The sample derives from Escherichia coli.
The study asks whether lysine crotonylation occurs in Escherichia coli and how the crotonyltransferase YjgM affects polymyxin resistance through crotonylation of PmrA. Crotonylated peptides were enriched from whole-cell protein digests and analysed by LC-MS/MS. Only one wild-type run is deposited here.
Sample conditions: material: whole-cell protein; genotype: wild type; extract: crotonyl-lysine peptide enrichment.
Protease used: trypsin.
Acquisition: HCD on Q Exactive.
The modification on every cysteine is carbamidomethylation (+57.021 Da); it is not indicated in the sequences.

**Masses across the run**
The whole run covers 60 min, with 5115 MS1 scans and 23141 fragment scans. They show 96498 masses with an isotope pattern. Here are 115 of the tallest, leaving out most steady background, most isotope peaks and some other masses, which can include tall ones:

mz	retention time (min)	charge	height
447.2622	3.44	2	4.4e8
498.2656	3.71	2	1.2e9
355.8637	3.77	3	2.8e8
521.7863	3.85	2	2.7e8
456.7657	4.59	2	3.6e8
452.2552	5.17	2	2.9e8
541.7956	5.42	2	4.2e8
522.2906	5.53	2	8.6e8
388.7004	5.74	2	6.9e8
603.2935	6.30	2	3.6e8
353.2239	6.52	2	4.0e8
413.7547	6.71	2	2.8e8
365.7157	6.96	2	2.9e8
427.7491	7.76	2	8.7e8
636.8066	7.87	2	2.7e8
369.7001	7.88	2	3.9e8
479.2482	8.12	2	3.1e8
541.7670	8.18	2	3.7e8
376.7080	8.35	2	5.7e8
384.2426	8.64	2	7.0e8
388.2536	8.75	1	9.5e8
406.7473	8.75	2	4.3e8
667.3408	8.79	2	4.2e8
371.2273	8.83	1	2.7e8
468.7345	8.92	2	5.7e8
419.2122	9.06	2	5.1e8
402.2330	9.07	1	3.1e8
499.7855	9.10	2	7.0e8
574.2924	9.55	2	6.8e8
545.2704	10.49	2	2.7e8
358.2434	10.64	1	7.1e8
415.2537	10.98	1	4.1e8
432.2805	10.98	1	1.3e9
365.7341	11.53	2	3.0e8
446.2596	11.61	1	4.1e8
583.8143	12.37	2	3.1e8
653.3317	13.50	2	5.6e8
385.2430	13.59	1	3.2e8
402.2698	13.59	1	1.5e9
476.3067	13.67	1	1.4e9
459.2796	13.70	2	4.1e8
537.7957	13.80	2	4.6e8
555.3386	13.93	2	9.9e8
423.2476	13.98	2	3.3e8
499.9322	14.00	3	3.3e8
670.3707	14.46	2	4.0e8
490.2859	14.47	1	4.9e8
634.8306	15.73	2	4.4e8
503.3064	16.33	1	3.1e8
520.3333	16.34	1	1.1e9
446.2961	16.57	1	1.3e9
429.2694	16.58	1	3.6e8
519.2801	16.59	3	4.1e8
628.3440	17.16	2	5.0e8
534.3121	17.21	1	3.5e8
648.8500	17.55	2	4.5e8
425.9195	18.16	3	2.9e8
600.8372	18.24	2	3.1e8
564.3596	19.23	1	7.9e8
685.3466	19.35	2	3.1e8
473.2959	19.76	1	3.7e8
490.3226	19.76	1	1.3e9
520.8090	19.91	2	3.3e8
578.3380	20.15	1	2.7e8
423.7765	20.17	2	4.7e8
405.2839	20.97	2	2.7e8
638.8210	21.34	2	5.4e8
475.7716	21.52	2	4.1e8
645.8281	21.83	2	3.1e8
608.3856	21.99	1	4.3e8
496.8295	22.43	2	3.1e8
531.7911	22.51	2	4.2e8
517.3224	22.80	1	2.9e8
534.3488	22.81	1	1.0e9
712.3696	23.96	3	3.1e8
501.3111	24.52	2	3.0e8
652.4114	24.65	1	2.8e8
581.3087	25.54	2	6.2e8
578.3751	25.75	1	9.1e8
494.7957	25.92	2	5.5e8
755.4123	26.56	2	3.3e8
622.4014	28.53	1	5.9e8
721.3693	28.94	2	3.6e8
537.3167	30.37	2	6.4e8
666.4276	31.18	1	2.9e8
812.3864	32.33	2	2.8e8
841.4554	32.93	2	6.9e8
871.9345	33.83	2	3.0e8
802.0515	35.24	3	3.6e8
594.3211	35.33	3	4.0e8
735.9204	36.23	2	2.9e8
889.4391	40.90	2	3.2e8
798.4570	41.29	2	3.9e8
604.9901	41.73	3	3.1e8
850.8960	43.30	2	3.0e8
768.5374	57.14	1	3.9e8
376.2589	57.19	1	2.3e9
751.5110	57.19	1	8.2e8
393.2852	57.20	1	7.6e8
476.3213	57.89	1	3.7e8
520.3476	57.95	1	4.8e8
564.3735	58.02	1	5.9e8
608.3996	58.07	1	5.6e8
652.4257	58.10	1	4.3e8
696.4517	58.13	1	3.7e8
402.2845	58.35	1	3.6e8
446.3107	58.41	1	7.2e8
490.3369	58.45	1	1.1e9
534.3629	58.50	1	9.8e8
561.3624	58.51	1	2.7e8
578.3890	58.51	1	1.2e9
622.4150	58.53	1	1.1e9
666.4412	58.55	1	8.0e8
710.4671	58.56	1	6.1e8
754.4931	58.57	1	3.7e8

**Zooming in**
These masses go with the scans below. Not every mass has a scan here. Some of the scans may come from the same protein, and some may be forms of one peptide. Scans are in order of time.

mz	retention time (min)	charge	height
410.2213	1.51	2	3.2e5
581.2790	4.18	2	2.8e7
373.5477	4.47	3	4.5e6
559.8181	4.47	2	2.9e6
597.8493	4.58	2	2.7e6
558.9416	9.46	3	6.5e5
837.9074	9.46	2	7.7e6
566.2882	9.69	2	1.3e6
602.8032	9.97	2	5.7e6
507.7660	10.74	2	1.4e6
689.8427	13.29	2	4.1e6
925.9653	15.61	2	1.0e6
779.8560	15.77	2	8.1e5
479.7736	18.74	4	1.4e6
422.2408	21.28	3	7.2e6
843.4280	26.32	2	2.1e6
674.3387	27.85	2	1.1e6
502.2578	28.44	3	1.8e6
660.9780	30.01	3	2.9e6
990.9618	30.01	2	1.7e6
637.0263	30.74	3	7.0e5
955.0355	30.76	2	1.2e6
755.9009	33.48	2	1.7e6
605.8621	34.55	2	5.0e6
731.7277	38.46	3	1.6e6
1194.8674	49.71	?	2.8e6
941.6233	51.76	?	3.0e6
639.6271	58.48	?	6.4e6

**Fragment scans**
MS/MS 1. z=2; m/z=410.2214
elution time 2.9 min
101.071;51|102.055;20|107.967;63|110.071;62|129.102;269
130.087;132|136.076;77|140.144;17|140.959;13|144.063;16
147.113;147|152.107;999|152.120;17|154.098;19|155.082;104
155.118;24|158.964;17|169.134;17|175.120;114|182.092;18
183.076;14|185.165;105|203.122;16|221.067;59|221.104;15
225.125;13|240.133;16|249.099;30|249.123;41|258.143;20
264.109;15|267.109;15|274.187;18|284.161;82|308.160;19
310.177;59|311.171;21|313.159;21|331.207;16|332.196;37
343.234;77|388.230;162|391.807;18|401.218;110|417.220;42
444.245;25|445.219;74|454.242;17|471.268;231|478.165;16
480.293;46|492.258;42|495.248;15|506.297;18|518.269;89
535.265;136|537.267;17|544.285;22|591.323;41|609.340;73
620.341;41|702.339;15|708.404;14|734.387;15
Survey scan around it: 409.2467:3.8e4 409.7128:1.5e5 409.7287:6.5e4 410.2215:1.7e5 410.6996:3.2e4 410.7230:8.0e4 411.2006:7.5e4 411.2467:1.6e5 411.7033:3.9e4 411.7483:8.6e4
Potential peptides: no peptide assigned

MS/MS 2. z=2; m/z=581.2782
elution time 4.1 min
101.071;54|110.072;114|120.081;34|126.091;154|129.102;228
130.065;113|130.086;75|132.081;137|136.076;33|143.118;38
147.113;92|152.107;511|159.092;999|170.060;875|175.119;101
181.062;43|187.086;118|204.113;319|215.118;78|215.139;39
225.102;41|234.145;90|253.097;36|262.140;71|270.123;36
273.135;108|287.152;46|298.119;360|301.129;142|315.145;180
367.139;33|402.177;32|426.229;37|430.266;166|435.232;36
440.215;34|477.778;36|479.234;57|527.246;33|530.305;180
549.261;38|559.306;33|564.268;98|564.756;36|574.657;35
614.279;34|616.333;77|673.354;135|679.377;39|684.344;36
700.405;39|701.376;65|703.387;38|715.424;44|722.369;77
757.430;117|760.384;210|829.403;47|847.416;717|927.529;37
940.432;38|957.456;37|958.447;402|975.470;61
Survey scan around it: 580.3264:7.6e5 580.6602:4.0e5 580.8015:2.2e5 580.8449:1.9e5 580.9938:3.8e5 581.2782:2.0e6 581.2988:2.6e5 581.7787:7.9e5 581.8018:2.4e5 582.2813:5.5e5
Potential peptides:
  WQSSGGEK(cr)SK	99%
Source protein: Biosynthetic arginine decarboxylase (speA, Q8XCX9)
Peak labels:
Q immonium	101.071
y1-H2O	129.102
y1-NH3	130.086
y1	147.113
W immonium	159.092
y2	234.145
a2	287.152
b2-NH3	298.119
b2	315.145
b3	402.177
y3	430.266
internal GGEK(cr)	440.215
y9-H2O^2	479.234
y4	559.306
y5	616.333
y6	673.354
y7	760.384
y8-H2O	829.403
y8	847.416
y9-H2O	957.456
y9-NH3	958.447
y9	975.470

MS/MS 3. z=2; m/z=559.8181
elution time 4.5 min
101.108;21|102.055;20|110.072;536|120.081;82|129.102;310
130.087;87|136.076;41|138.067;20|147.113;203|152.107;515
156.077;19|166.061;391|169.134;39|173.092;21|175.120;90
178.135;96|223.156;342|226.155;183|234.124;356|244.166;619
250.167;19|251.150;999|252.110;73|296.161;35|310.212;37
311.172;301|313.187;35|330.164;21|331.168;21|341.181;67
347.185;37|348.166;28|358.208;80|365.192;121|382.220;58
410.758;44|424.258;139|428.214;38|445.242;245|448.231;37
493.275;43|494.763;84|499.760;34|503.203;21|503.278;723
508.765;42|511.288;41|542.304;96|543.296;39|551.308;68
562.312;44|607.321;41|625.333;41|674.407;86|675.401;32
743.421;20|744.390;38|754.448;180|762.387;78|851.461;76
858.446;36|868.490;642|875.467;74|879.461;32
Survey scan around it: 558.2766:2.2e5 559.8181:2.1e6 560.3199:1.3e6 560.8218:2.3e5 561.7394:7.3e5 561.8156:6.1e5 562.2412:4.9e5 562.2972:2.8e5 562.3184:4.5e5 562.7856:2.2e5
Potential peptides:
  LHNK(cr)ISNPK	99%
Source protein: Prophage bactoprenol glucosyl transferase homolog (yfdH, P77293)
Peak labels:
K immonium	101.108
H immonium	110.072
y1-H2O	129.102
y1-NH3	130.087
y1	147.113
a2	223.156
y2-H2O	226.155
y2	244.166
b2	251.150
internal HN	252.110
internal K(cr)I	310.212
internal NK(cr)	311.172
y3-NH3	341.181
b3-H2O	347.185
b3-NH3	348.166
y3	358.208
b3	365.192
internal NK(cr)I	424.258
y4-NH3	428.214
y4	445.242
internal HNK(cr)	448.231
y8-NH3^2	494.763
y8^2	503.278
internal NK(cr)IS	511.288
precursor-NH3^2	551.308
b6-H2O	743.421
y6	754.448
y7-NH3	851.461
b7-NH3	858.446
y7	868.490
b7	875.467

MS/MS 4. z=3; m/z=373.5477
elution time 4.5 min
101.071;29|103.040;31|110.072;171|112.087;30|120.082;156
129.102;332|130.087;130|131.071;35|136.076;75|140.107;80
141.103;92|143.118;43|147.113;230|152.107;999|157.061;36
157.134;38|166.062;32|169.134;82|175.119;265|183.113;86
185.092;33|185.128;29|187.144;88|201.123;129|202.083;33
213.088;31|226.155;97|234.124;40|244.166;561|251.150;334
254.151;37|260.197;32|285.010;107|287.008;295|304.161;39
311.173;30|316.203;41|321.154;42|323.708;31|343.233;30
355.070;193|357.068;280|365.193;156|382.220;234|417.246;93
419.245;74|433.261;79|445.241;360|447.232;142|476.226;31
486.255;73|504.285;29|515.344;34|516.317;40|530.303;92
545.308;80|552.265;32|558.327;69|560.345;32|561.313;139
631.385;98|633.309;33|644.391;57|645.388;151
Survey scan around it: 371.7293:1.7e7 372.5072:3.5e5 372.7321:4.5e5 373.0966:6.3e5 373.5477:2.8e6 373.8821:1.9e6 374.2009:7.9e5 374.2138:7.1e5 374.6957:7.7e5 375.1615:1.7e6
Same neutral mass as scan 3, at another charge and at about the same time. The peaks in common include that scan's b2, b3, y1, y2 and y4.
Potential peptides:
  LHNK(cr)ISNPK	99%
Source protein: Prophage bactoprenol glucosyl transferase homolog (yfdH, P77293)
Peak labels:
H immonium	110.072
y1-H2O	129.102
y1-NH3	130.087
y1	147.113
y2-H2O	226.155
y2	244.166
b2	251.150
b3	365.193
y4	445.241
y5	558.327
b4	561.313

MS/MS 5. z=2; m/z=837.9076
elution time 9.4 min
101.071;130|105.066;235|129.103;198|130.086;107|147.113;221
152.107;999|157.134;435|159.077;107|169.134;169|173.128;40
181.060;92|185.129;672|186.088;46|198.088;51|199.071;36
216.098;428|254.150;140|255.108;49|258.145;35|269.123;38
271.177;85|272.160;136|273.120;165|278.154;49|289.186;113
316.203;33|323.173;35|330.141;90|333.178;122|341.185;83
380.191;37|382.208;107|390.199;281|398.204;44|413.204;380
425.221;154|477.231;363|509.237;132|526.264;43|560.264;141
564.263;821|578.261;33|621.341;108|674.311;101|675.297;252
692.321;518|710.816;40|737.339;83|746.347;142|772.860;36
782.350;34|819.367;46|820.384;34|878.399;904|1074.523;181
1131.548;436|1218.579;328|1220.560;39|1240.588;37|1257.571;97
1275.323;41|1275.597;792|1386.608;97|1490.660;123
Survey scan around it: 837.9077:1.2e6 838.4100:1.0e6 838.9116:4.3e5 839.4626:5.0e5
Potential peptides:
  LASQGSGK(cr)WQSSGGEK	99%
Source protein: Biosynthetic arginine decarboxylase (speA, Q8XCX9)
Peak labels:
Q immonium	101.071
y1-H2O	129.103
y1-NH3	130.086
y1	147.113
a2	157.134
internal AS	159.077
b2	185.129
internal QG	186.088
internal SQ-H2O	198.088
internal SQ	216.098
b3-H2O	254.150
internal SQG-H2O	255.108
y2-H2O	258.145
b3	272.160
internal SQG	273.120
internal SGK(cr)-H2O	323.173
internal QGSG	330.141
y3	333.178
internal SGK(cr)	341.185
b4-H2O	382.208
y4	390.199
internal GSGK(cr)	398.204
y5	477.231
b6-H2O	526.264
y6	564.263
y7-H2O	674.311
y7-NH3	675.297
y7	692.321
y14-NH3^2	737.339
y15-NH3^2	772.860
y8	878.399
y9	1074.523
y10	1131.548
y11	1218.579
y12	1275.597

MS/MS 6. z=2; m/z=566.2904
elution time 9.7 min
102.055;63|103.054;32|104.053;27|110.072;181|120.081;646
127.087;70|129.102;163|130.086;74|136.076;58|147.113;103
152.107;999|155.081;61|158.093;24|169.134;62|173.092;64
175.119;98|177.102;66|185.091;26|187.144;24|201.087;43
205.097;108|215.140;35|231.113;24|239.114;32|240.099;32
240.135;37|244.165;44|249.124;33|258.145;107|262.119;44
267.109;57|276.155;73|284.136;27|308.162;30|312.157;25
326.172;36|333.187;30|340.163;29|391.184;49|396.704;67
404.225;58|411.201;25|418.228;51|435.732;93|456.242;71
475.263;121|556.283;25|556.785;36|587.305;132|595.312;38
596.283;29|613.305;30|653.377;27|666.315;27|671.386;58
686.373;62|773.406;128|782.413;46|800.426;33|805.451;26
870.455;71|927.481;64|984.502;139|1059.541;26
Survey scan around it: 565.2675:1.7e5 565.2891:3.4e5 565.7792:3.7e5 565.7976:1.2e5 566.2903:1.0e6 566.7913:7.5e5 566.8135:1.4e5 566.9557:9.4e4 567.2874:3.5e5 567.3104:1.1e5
Potential peptides:
  FGGPSVK(cr)DEK	99%
Source protein: Histidine-binding periplasmic protein (hisJ, P0AEU2)
Peak labels:
E immonium	102.055
F immonium	120.081
y1-H2O	129.102
y1-NH3	130.086
y1	147.113
a2	177.102
b2	205.097
y2-H2O	258.145
b3	262.119
y2	276.155
y3	391.184
y7^2	435.732
y4	587.305
internal PSVK(cr)D	595.312
y5	686.373
y6	773.406
y7	870.455
y8	927.481
y9	984.502

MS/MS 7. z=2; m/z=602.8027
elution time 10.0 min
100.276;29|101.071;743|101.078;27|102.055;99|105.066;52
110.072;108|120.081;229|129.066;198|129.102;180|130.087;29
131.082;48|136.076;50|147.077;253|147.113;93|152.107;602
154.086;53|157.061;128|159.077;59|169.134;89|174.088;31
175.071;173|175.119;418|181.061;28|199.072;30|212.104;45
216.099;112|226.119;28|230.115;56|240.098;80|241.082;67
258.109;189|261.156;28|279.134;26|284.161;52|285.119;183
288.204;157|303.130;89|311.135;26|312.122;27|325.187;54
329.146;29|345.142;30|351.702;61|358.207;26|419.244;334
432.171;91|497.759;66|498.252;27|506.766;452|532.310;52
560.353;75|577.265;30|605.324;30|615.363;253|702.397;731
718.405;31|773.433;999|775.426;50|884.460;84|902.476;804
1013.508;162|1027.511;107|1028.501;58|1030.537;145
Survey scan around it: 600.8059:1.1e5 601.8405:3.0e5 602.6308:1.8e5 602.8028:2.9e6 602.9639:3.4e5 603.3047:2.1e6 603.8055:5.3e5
Potential peptides:
  SSQEASK(cr)MLR	90%
Source protein: Biosynthetic arginine decarboxylase (speA, Q8XCX9)
Peak labels:
Q immonium	101.071
E immonium	102.055
internal AS-CO	131.082
a2	147.077
b2-H2O	157.061
internal AS	159.077
b2	175.071
y1	175.119
internal SQ	216.099
internal QE-CO	230.115
internal QE-H2O	240.098
internal QE	258.109
internal SK(cr)	284.161
b3-H2O	285.119
y2	288.204
b3	303.130
internal QEA-H2O	311.135
internal QEA	329.146
internal SQE	345.142
y5^2	351.702
y3	419.244
b4	432.171
y8-H2O^2	506.766
y4	615.363
y5	702.397
y6	773.433
y7-H2O	884.460
y7	902.476
y8-NH3	1013.508
y8	1030.537

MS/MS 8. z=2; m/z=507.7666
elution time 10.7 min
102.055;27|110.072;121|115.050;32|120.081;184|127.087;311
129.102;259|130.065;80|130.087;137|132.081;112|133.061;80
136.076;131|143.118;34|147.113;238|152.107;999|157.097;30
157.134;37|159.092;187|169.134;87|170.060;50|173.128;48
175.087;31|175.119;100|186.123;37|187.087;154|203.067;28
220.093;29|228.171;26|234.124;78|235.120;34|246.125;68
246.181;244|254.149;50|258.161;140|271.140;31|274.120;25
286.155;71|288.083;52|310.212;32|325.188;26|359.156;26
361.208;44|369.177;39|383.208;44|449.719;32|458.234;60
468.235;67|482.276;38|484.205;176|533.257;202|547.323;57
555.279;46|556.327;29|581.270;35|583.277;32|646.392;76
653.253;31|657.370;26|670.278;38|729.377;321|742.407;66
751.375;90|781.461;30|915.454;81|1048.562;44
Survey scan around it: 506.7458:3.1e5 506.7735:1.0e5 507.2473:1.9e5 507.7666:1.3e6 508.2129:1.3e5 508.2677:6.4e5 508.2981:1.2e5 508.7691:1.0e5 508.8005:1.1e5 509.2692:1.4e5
Potential peptides:
  VWK(cr)GDDVK	99%
Source protein: Cell division protein FtsP (ftsP, P26648)
Peak labels:
y1-H2O	129.102
y1-NH3	130.087
y1	147.113
W immonium	159.092
y2-H2O	228.171
y2	246.181
a2	258.161
b2	286.155
internal GDD	288.083
y3	361.208
internal K(cr)GD	369.177
y7-NH3^2	449.719
y7^2	458.234
b3	482.276
internal K(cr)GDD	484.205
y5	533.257
y6	729.377
y7	915.454

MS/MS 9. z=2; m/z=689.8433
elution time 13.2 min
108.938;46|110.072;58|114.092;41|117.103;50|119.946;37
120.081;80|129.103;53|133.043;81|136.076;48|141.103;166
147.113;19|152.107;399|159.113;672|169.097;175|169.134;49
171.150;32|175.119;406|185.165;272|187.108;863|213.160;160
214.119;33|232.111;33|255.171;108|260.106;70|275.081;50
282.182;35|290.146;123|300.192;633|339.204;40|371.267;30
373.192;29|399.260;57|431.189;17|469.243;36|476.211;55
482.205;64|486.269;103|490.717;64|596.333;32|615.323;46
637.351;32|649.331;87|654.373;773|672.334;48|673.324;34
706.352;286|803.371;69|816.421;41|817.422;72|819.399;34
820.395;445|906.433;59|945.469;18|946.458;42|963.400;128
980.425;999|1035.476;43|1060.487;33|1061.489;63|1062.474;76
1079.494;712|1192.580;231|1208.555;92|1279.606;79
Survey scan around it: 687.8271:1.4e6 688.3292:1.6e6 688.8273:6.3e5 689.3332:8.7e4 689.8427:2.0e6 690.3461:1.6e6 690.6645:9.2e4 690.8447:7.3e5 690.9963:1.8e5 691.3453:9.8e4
Potential peptides:
  SVIVCNGYK(cr)DR	99%
Source protein: Biosynthetic arginine decarboxylase (speA, Q8XCX9)
Peak labels:
C(cam) immonium	133.043
Y immonium	136.076
a2	159.113
b2-H2O	169.097
y1	175.119
internal VI-CO	185.165
b2	187.108
internal VI	213.160
internal VC-CO	232.111
internal VC	260.106
internal CN	275.081
b3-H2O	282.182
y2	290.146
b3	300.192
a4	371.267
internal IVC	373.192
b4	399.260
y3-NH3	469.243
y7-NH3^2	482.205
y3	486.269
y7^2	490.717
y4	649.331
y5	706.352
y6-NH3	803.371
y6	820.395
y7-NH3	963.400
y7	980.425
y8-H2O	1061.489
y8-NH3	1062.474
y8	1079.494
y9	1192.580

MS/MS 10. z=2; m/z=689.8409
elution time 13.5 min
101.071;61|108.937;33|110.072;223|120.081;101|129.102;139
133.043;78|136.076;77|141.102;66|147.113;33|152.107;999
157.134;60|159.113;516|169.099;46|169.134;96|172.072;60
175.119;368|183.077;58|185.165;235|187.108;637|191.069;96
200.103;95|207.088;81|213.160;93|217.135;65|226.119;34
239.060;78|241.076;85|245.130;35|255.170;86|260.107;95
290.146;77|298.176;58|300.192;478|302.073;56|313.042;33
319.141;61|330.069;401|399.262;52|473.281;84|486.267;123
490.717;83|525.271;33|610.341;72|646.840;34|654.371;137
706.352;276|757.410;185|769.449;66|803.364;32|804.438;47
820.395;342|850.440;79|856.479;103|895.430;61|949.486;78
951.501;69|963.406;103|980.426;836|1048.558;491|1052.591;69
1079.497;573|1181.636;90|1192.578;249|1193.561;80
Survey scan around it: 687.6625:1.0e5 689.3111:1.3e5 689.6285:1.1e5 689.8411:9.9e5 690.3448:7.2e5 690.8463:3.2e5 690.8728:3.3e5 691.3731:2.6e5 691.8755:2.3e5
The same precursor as scan 9 and at about the same time. Shared peaks include scan 9's y2, y3, y5, y6, y7, y7^2, y8 and y9.
Potential peptides:
  SVIVCNGYK(cr)DR	99%
Source protein: Biosynthetic arginine decarboxylase (speA, Q8XCX9)
Peak labels:
C(cam) immonium	133.043
Y immonium	136.076
a2	159.113
b2-H2O	169.099
internal NG	172.072
y1	175.119
internal VI-CO	185.165
b2	187.108
internal VI	213.160
internal VC	260.107
y2	290.146
b3	300.192
b4	399.262
y3	486.267
y7^2	490.717
y5	706.352
y6-NH3	803.364
y6	820.395
y7-NH3	963.406
y7	980.426
y8	1079.497
y9	1192.578

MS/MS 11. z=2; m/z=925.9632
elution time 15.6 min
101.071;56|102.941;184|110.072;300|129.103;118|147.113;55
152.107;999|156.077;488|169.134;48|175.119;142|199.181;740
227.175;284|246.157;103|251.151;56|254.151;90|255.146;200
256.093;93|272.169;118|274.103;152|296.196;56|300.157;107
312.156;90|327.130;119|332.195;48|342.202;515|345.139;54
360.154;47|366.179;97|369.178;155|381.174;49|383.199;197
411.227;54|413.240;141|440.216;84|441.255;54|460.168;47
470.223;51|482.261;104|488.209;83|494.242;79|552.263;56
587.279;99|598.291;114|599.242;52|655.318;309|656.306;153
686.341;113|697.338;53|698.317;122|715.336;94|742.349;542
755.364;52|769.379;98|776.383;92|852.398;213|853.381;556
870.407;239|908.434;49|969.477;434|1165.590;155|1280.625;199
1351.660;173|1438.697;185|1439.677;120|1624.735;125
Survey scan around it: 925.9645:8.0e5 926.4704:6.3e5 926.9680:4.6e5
Potential peptides: not identified

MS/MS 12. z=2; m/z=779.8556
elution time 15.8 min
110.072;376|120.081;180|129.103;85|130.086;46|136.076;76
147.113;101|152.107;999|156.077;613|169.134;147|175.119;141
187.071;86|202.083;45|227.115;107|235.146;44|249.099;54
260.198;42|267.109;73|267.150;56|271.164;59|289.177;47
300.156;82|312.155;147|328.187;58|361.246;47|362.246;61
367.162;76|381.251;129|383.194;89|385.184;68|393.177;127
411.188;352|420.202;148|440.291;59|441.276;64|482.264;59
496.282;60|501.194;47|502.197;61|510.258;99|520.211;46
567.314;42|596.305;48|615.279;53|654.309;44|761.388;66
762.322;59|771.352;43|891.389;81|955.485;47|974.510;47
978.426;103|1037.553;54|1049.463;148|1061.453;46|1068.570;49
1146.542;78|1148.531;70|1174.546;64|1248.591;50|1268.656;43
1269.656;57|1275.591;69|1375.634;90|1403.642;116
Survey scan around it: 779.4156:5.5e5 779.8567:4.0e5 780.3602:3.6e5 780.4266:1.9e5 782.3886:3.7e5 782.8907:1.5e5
Potential peptides: unknown

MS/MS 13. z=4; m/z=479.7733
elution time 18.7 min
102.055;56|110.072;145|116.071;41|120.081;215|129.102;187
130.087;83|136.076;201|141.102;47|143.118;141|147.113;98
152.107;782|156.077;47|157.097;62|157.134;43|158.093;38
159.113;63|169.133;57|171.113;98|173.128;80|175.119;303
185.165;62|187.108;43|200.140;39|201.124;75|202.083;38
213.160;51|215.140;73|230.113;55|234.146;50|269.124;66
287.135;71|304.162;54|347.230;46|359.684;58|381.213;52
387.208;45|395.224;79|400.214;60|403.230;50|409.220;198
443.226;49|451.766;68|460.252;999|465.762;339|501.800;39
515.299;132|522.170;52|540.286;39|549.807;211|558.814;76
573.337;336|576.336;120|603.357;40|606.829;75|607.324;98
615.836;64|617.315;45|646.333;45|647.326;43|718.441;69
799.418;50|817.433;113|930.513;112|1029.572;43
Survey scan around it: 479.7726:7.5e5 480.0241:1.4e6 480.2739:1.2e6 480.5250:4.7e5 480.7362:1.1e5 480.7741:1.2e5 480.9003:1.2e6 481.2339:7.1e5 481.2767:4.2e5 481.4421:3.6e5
Potential peptides:
  AVTAHHTVLVSNIIGVER	99%
Source protein: Biosynthetic arginine decarboxylase (speA, Q8XCX9)
Peak labels:
E immonium	102.055
H immonium	110.072
internal GV-CO	129.102
a2	143.118
internal GV	157.097
y1-NH3	158.093
internal VS-CO	159.113
b2	171.113
internal VT-CO	173.128
y1	175.119
internal VL-CO	185.165
internal VS	187.108
internal VT	201.124
internal SN	202.083
internal VL	213.160
y2-NH3	287.135
y2	304.162
b7^2	359.684
b8-H2O^2	400.214
y3	403.230
b8^2	409.220
y4-NH3	443.226
y4	460.252
b9^2	465.762
b10^2	515.299
b11-H2O^2	549.807
b11^2	558.814
y5	573.337
b12-H2O^2	606.829
b12-NH3^2	607.324
b12^2	615.836
b6	617.315
b8-H2O	799.418
b8	817.433
b9	930.513

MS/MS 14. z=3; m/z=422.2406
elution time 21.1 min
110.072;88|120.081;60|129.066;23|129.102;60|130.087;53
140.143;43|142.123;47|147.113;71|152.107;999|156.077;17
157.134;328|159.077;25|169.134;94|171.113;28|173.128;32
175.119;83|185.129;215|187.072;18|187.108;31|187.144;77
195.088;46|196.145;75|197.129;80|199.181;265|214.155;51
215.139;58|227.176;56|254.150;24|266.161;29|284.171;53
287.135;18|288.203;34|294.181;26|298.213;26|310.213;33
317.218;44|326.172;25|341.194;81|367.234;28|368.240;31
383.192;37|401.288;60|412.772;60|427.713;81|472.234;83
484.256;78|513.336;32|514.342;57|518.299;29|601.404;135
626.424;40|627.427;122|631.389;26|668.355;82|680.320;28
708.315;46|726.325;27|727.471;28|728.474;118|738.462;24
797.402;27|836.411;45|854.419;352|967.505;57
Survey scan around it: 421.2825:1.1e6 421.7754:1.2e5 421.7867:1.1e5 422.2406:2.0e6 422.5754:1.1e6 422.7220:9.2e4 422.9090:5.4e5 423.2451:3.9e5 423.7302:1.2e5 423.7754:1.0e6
Potential peptides:
  LALIGEK(cr)MGHK	99%
Source protein: Biosynthetic arginine decarboxylase (speA, Q8XCX9)
Peak labels:
H immonium	110.072
y1-H2O	129.102
y1-NH3	130.087
y1	147.113
a2	157.134
b2	185.129
y2-H2O	266.161
y2	284.171
b3	298.213
y5-NH3^2	326.172
y3	341.194
internal GEK(cr)	383.192
y7^2	427.713
y4	472.234
y8^2	484.256
y5	668.355
y6	797.402
y7-H2O	836.411
y7	854.419
y8	967.505

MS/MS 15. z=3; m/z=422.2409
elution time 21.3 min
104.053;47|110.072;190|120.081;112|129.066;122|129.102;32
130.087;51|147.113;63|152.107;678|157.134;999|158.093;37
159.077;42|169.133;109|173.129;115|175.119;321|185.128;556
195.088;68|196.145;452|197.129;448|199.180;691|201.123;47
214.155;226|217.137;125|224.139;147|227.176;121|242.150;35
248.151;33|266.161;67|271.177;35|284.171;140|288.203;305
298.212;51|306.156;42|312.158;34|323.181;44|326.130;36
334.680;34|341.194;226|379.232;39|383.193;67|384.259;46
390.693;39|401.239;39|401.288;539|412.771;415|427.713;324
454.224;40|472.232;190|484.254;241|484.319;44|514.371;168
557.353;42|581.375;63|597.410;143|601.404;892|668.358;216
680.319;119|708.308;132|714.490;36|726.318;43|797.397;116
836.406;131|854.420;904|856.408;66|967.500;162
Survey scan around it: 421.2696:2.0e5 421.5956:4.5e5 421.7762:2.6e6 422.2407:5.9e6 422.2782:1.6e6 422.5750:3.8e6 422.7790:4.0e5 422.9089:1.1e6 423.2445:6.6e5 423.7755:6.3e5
Same precursor as scan 14 and at about the same time. Shared peaks include scan 14's y3, y4, y5, y6, y7, y7^2, y8 and y8^2.
Potential peptides:
  LALIGEK(cr)MGHK	99%
Source protein: Biosynthetic arginine decarboxylase (speA, Q8XCX9)
Peak labels:
M immonium	104.053
H immonium	110.072
y1-H2O	129.102
y1-NH3	130.087
y1	147.113
a2	157.134
b2	185.128
y2-H2O	266.161
y2	284.171
b3	298.212
y3-H2O	323.181
internal MGH	326.130
y5^2	334.680
y3	341.194
internal GEK(cr)	383.193
y6-NH3^2	390.693
y7^2	427.713
y4-H2O	454.224
y4	472.232
y8^2	484.254
y5	668.358
y6	797.397
y7-H2O	836.406
y7	854.420
y8	967.500

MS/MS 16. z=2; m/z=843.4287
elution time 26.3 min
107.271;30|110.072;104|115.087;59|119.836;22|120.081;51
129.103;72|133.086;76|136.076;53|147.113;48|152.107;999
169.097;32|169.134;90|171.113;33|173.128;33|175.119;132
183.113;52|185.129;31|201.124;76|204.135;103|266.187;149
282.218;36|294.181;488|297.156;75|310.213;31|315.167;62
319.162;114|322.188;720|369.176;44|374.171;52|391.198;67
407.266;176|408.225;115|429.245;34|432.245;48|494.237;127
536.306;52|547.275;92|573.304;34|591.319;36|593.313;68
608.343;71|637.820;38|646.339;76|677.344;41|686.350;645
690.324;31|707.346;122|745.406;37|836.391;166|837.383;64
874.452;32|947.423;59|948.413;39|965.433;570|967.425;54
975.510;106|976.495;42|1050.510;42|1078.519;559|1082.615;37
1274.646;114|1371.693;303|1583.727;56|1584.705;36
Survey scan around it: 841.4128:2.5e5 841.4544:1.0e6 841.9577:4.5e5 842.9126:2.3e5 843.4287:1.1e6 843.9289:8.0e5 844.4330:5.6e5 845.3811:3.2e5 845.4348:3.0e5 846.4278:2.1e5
Potential peptides:
  ISNPK(cr)IEENVGDFR	99%
Source protein: Prophage bactoprenol glucosyl transferase homolog (yfdH, P77293)
Peak labels:
F immonium	120.081
a2	173.128
y1	175.119
b2-H2O	183.113
b2	201.124
internal PK(cr)-CO	266.187
internal K(cr)I-CO	282.218
internal PK(cr)	294.181
b3-H2O	297.156
internal K(cr)I	310.213
b3	315.167
y2	322.188
internal PK(cr)I	407.266
internal NPK(cr)	408.225
y4	494.237
internal PK(cr)IE	536.306
b9^2	547.275
b5-NH3	591.319
b5	608.343
y10^2	637.820
y11-H2O^2	677.344
y11^2	686.350
y6-NH3	690.324
y6	707.346
y7	836.391
y8-H2O	947.423
y8-NH3	948.413
y8	965.433
y9	1078.519
y10	1274.646
y11	1371.693

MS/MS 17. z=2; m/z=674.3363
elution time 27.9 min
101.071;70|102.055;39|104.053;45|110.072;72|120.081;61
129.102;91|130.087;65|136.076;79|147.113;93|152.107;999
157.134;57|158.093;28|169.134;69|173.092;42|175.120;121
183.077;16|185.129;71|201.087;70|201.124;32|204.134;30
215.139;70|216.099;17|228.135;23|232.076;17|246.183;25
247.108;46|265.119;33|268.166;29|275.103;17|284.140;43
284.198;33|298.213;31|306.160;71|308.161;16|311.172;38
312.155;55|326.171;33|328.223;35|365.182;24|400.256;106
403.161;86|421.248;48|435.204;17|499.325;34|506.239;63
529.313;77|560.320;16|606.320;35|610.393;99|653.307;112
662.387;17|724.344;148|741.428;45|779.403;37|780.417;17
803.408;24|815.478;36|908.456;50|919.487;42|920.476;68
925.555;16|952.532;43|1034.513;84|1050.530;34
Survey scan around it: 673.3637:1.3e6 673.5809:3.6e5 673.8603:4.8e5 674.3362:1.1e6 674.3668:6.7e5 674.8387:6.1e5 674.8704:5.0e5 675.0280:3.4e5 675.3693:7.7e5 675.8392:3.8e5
Potential peptides:
  EALNK(cr)AFAEMR	90%
Source protein: Histidine-binding periplasmic protein (hisJ, P0AEU2)
Peak labels:
a1	102.055
M immonium	104.053
F immonium	120.081
y1-NH3	158.093
a2	173.092
y1	175.120
b2-H2O	183.077
b2	201.087
y2	306.160
y3	435.204
y4	506.239
b5-H2O	606.320
y5	653.307
y6	724.344
y7	920.476
y8	1034.513

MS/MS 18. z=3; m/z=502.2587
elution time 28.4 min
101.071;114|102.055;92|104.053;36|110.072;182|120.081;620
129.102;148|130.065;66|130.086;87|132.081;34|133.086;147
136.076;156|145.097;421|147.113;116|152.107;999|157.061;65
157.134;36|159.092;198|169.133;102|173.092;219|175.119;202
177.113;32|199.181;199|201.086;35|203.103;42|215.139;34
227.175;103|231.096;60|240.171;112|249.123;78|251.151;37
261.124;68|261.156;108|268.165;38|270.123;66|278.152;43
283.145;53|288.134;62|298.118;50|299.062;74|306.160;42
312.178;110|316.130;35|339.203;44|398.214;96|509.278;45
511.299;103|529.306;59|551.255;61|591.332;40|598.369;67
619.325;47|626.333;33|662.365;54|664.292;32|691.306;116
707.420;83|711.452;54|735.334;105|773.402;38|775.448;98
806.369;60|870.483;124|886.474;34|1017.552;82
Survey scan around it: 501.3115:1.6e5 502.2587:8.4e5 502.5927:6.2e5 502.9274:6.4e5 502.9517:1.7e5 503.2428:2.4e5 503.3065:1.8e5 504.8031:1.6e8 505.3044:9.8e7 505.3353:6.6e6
Potential peptides:
  TAEWFYK(cr)LHNK	99%
Source protein: Prophage bactoprenol glucosyl transferase homolog (yfdH, P77293)
Peak labels:
E immonium	102.055
H immonium	110.072
F immonium	120.081
y1-H2O	129.102
y1-NH3	130.086
Y immonium	136.076
a2	145.097
y1	147.113
W immonium	159.092
b2	173.092
y2	261.156
y3	398.214
y7^2	509.278
y4	511.299
y5	707.420
y6	870.483
y7	1017.552

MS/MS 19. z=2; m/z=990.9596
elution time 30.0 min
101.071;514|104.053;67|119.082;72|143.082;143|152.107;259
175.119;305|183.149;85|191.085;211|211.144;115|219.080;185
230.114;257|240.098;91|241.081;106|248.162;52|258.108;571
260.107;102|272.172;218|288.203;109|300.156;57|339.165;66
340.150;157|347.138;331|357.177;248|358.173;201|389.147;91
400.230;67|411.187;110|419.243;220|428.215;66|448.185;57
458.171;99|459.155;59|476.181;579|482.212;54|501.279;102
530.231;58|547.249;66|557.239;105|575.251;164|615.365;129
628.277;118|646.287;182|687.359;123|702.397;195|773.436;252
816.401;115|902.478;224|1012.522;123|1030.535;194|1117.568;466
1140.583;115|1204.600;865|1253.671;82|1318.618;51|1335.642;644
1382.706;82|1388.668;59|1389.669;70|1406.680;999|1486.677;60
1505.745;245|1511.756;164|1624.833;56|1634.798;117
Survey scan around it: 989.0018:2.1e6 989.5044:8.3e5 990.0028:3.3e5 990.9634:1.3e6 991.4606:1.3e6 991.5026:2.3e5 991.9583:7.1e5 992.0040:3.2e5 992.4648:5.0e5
Relative to scan 7, this peptide measures about 776.31 Da heavier. The peaks in common include that scan's y1, y2, y3, y4, y5, y6, y7 and y8.
Potential peptides:
  SMQEVAMSSQEASK(cr)MLR	99%
Source protein: Biosynthetic arginine decarboxylase (speA, Q8XCX9)
Peak labels:
Q immonium	101.071
M immonium	104.053
y1	175.119
a2	191.085
b2	219.080
internal QE-CO	230.114
internal QE-H2O	240.098
internal QE	258.108
internal MQ	260.107
y2	288.203
internal EVA	300.156
internal QEV-H2O	339.165
b3	347.138
internal QEV	357.177
internal MQE	389.147
y3	419.243
internal QEVA	428.215
a4	448.185
b4-H2O	458.171
b4-NH3	459.155
b4	476.181
b5-H2O	557.239
b5	575.251
y4	615.365
b6-H2O	628.277
b6	646.287
y5	702.397
y6	773.436
y7	902.478
y8-H2O	1012.522
y8	1030.535
y9	1117.568
y10	1204.600
y11-NH3	1318.618
y11	1335.642
y12-H2O	1388.668
y12-H2O iso1	1389.669
y12	1406.680
y13	1505.745
y14	1634.798

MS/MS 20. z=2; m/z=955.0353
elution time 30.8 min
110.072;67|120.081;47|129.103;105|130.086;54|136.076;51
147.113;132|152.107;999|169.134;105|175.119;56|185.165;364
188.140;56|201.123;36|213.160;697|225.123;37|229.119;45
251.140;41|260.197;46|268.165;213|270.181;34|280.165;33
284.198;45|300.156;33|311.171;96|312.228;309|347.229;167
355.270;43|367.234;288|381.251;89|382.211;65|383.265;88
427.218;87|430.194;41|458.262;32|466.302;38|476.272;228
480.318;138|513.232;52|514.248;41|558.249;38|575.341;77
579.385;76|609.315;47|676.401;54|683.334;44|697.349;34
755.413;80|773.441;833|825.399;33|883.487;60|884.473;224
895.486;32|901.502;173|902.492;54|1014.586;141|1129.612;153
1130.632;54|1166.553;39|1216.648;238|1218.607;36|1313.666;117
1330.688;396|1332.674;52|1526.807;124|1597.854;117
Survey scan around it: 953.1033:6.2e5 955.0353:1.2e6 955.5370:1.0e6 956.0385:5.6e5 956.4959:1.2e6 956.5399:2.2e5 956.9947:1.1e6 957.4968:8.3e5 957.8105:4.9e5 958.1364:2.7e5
Potential peptides:
  LVVAK(cr)NSDIQPTVESLK	99%
Source protein: Histidine-binding periplasmic protein (hisJ, P0AEU2)
Peak labels:
y1-H2O	129.103
y1-NH3	130.086
y1	147.113
a2	185.165
internal TV	201.123
b2	213.160
internal DI	229.119
y2	260.197
internal AK(cr)	268.165
internal VVA	270.181
internal K(cr)N	311.171
b3	312.228
y3	347.229
a4	355.270
internal VAK(cr)	367.234
internal AK(cr)N	382.211
b4	383.265
internal PTVE	427.218
internal NSDI	430.194
y4-H2O	458.262
internal VVAK(cr)	466.302
y4	476.272
internal K(cr)NSD	513.232
internal PTVES	514.248
y5	575.341
b5	579.385
b6-NH3	676.401
y7	773.441
y8-H2O	883.487
y8-NH3	884.473
b8	895.486
y8	901.502
y9	1014.586
y10	1129.612
y11	1216.648
y12-NH3	1313.666
y12	1330.688
y13	1526.807
y14	1597.854

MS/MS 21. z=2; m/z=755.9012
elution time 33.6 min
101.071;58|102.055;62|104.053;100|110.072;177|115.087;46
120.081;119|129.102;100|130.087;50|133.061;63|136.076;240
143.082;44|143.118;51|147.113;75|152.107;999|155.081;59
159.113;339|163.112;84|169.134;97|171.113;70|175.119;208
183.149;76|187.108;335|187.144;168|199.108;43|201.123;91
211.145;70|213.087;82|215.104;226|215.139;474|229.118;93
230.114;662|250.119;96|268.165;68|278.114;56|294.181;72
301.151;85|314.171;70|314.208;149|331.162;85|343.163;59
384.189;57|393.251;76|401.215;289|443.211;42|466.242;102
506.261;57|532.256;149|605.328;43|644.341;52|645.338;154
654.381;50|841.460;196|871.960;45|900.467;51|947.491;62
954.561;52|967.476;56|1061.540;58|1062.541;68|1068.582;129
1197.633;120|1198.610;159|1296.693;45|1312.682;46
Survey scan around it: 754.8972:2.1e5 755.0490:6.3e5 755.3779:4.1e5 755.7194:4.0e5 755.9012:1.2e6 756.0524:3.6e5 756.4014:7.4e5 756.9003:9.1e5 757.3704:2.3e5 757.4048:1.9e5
Potential peptides:
  DVVENIK(cr)LMPER	99%
Source protein: Prophage bactoprenol glucosyl transferase homolog (yfdH, P77293)
Peak labels:
E immonium	102.055
M immonium	104.053
y1	175.119
a2	187.108
b2	215.104
b3	314.171
internal VEN	343.163
y3-NH3	384.189
y3	401.215
b4	443.211
y4	532.256
y5	645.338
y6	841.460
y8	1068.582
y9	1197.633
y10	1296.693

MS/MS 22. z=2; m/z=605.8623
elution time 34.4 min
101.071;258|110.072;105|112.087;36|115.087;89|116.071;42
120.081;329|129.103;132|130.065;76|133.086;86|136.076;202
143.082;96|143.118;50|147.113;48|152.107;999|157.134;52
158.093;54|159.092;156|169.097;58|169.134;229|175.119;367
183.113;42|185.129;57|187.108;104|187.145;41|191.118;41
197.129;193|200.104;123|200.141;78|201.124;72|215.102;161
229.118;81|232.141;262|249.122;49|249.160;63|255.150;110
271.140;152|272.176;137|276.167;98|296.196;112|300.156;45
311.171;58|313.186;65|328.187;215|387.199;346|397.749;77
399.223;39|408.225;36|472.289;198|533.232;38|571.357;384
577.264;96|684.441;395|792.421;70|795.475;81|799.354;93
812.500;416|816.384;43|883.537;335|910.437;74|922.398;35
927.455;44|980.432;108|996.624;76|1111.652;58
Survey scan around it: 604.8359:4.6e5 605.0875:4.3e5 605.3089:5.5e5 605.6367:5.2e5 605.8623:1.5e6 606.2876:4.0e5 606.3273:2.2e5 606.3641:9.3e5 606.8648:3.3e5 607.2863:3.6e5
Potential peptides:
  VDLAQLVK(cr)TR	99%
Source protein: Biosynthetic arginine decarboxylase (speA, Q8XCX9)
Peak labels:
Q immonium	101.071
R-NH3 immonium	112.087
y1-NH3	158.093
y1	175.119
a2	187.108
b2	215.102
y2	276.167
internal DLA	300.156
internal LAQ	313.186
b3	328.187
y6-H2O^2	397.749
b4	399.223
y3	472.289
y4	571.357
y5	684.441
y6-NH3	795.475
y6	812.500
y7	883.537
y8	996.624
y9	1111.652

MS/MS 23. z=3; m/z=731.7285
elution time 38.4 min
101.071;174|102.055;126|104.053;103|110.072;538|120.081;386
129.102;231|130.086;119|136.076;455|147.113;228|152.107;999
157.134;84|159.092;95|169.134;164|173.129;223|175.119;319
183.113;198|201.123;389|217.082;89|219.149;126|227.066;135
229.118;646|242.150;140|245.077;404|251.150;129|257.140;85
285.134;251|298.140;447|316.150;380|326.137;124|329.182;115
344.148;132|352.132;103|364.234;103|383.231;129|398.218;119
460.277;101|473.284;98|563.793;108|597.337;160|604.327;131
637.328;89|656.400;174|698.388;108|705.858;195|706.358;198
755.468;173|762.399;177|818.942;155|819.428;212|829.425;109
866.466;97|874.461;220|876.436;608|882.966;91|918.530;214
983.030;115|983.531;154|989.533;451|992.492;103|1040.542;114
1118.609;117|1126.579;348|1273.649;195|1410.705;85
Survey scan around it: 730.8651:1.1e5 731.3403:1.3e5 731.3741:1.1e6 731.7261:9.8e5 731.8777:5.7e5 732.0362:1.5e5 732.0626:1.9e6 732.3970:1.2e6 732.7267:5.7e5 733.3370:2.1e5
Potential peptides:
  LDSLQLLHFHLGSQMANIR	99%
Source protein: Biosynthetic arginine decarboxylase (speA, Q8XCX9)
Peak labels:
Q immonium	101.071
M immonium	104.053
H immonium	110.072
F immonium	120.081
y1	175.119
a2	201.123
b2	229.118
internal LQ	242.150
internal LH	251.150
internal HF-CO	257.140
internal HF	285.134
b3-H2O	298.140
b3	316.150
internal SLQ	329.182
internal LLH	364.234
internal LHF	398.218
y4	473.284
y10^2	563.793
y5	604.327
y11^2	637.328
y12^2	705.858
y12^2 iso1	706.358
y13^2	762.399
y14^2	818.942
y15-NH3^2	874.461
y8	876.436
y15^2	882.966
y17^2	983.030
y17^2 iso1	983.531
y18^2	1040.542
y10	1126.579
y11	1273.649
y12	1410.705

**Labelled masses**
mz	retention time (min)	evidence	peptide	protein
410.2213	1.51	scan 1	no label	-
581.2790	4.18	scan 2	WQSSGGEK(cr)SK	speA
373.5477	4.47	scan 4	LHNK(cr)ISNPK	yfdH
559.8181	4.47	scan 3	LHNK(cr)ISNPK	yfdH
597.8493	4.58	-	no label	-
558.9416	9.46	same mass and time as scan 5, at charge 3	LASQGSGK(cr)WQSSGGEK	speA
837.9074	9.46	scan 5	LASQGSGK(cr)WQSSGGEK	speA
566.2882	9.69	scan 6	FGGPSVK(cr)DEK	hisJ
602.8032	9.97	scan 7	SSQEASK(cr)MLR	speA
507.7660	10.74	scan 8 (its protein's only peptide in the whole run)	VWK(cr)GDDVK	ftsP (rests on one peptide)
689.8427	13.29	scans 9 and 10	SVIVCNGYK(cr)DR	speA
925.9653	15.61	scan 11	no label	-
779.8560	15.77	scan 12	no label	-
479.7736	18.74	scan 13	AVTAHHTVLVSNIIGVER	speA
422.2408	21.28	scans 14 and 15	LALIGEK(cr)MGHK	speA
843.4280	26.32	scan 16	ISNPK(cr)IEENVGDFR	yfdH
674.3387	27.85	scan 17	EALNK(cr)AFAEMR	hisJ
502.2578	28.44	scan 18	TAEWFYK(cr)LHNK	yfdH
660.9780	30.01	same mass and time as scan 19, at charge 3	SMQEVAMSSQEASK(cr)MLR	speA
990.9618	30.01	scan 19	SMQEVAMSSQEASK(cr)MLR	speA
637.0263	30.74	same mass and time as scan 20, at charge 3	LVVAK(cr)NSDIQPTVESLK	hisJ
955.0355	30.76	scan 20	LVVAK(cr)NSDIQPTVESLK	hisJ
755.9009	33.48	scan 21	DVVENIK(cr)LMPER	yfdH
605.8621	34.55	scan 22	VDLAQLVK(cr)TR	speA
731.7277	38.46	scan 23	LDSLQLLHFHLGSQMANIR	speA
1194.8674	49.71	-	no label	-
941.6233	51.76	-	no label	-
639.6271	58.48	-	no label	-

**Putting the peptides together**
- Scans 2, 5, 7, 9, 10, 13, 14, 15, 19, 22 and 23: 9 peptides of Biosynthetic arginine decarboxylase (speA, Q8XCX9). These scans cover residues 21-37, 70-79, 167-177, 182-192, 225-242, 263-281 and 364-381 of its 658 residues.
- Scans 3, 4, 16, 18 and 21: 4 peptides of Prophage bactoprenol glucosyl transferase homolog (yfdH, P77293). These scans cover residues 133-157 and 162-173 of its 306 residues.
- Scans 6, 17 and 20: 3 peptides of Histidine-binding periplasmic protein (hisJ, P0AEU2). These scans cover residues 116-132, 202-211 and 230-240 of its 260 residues.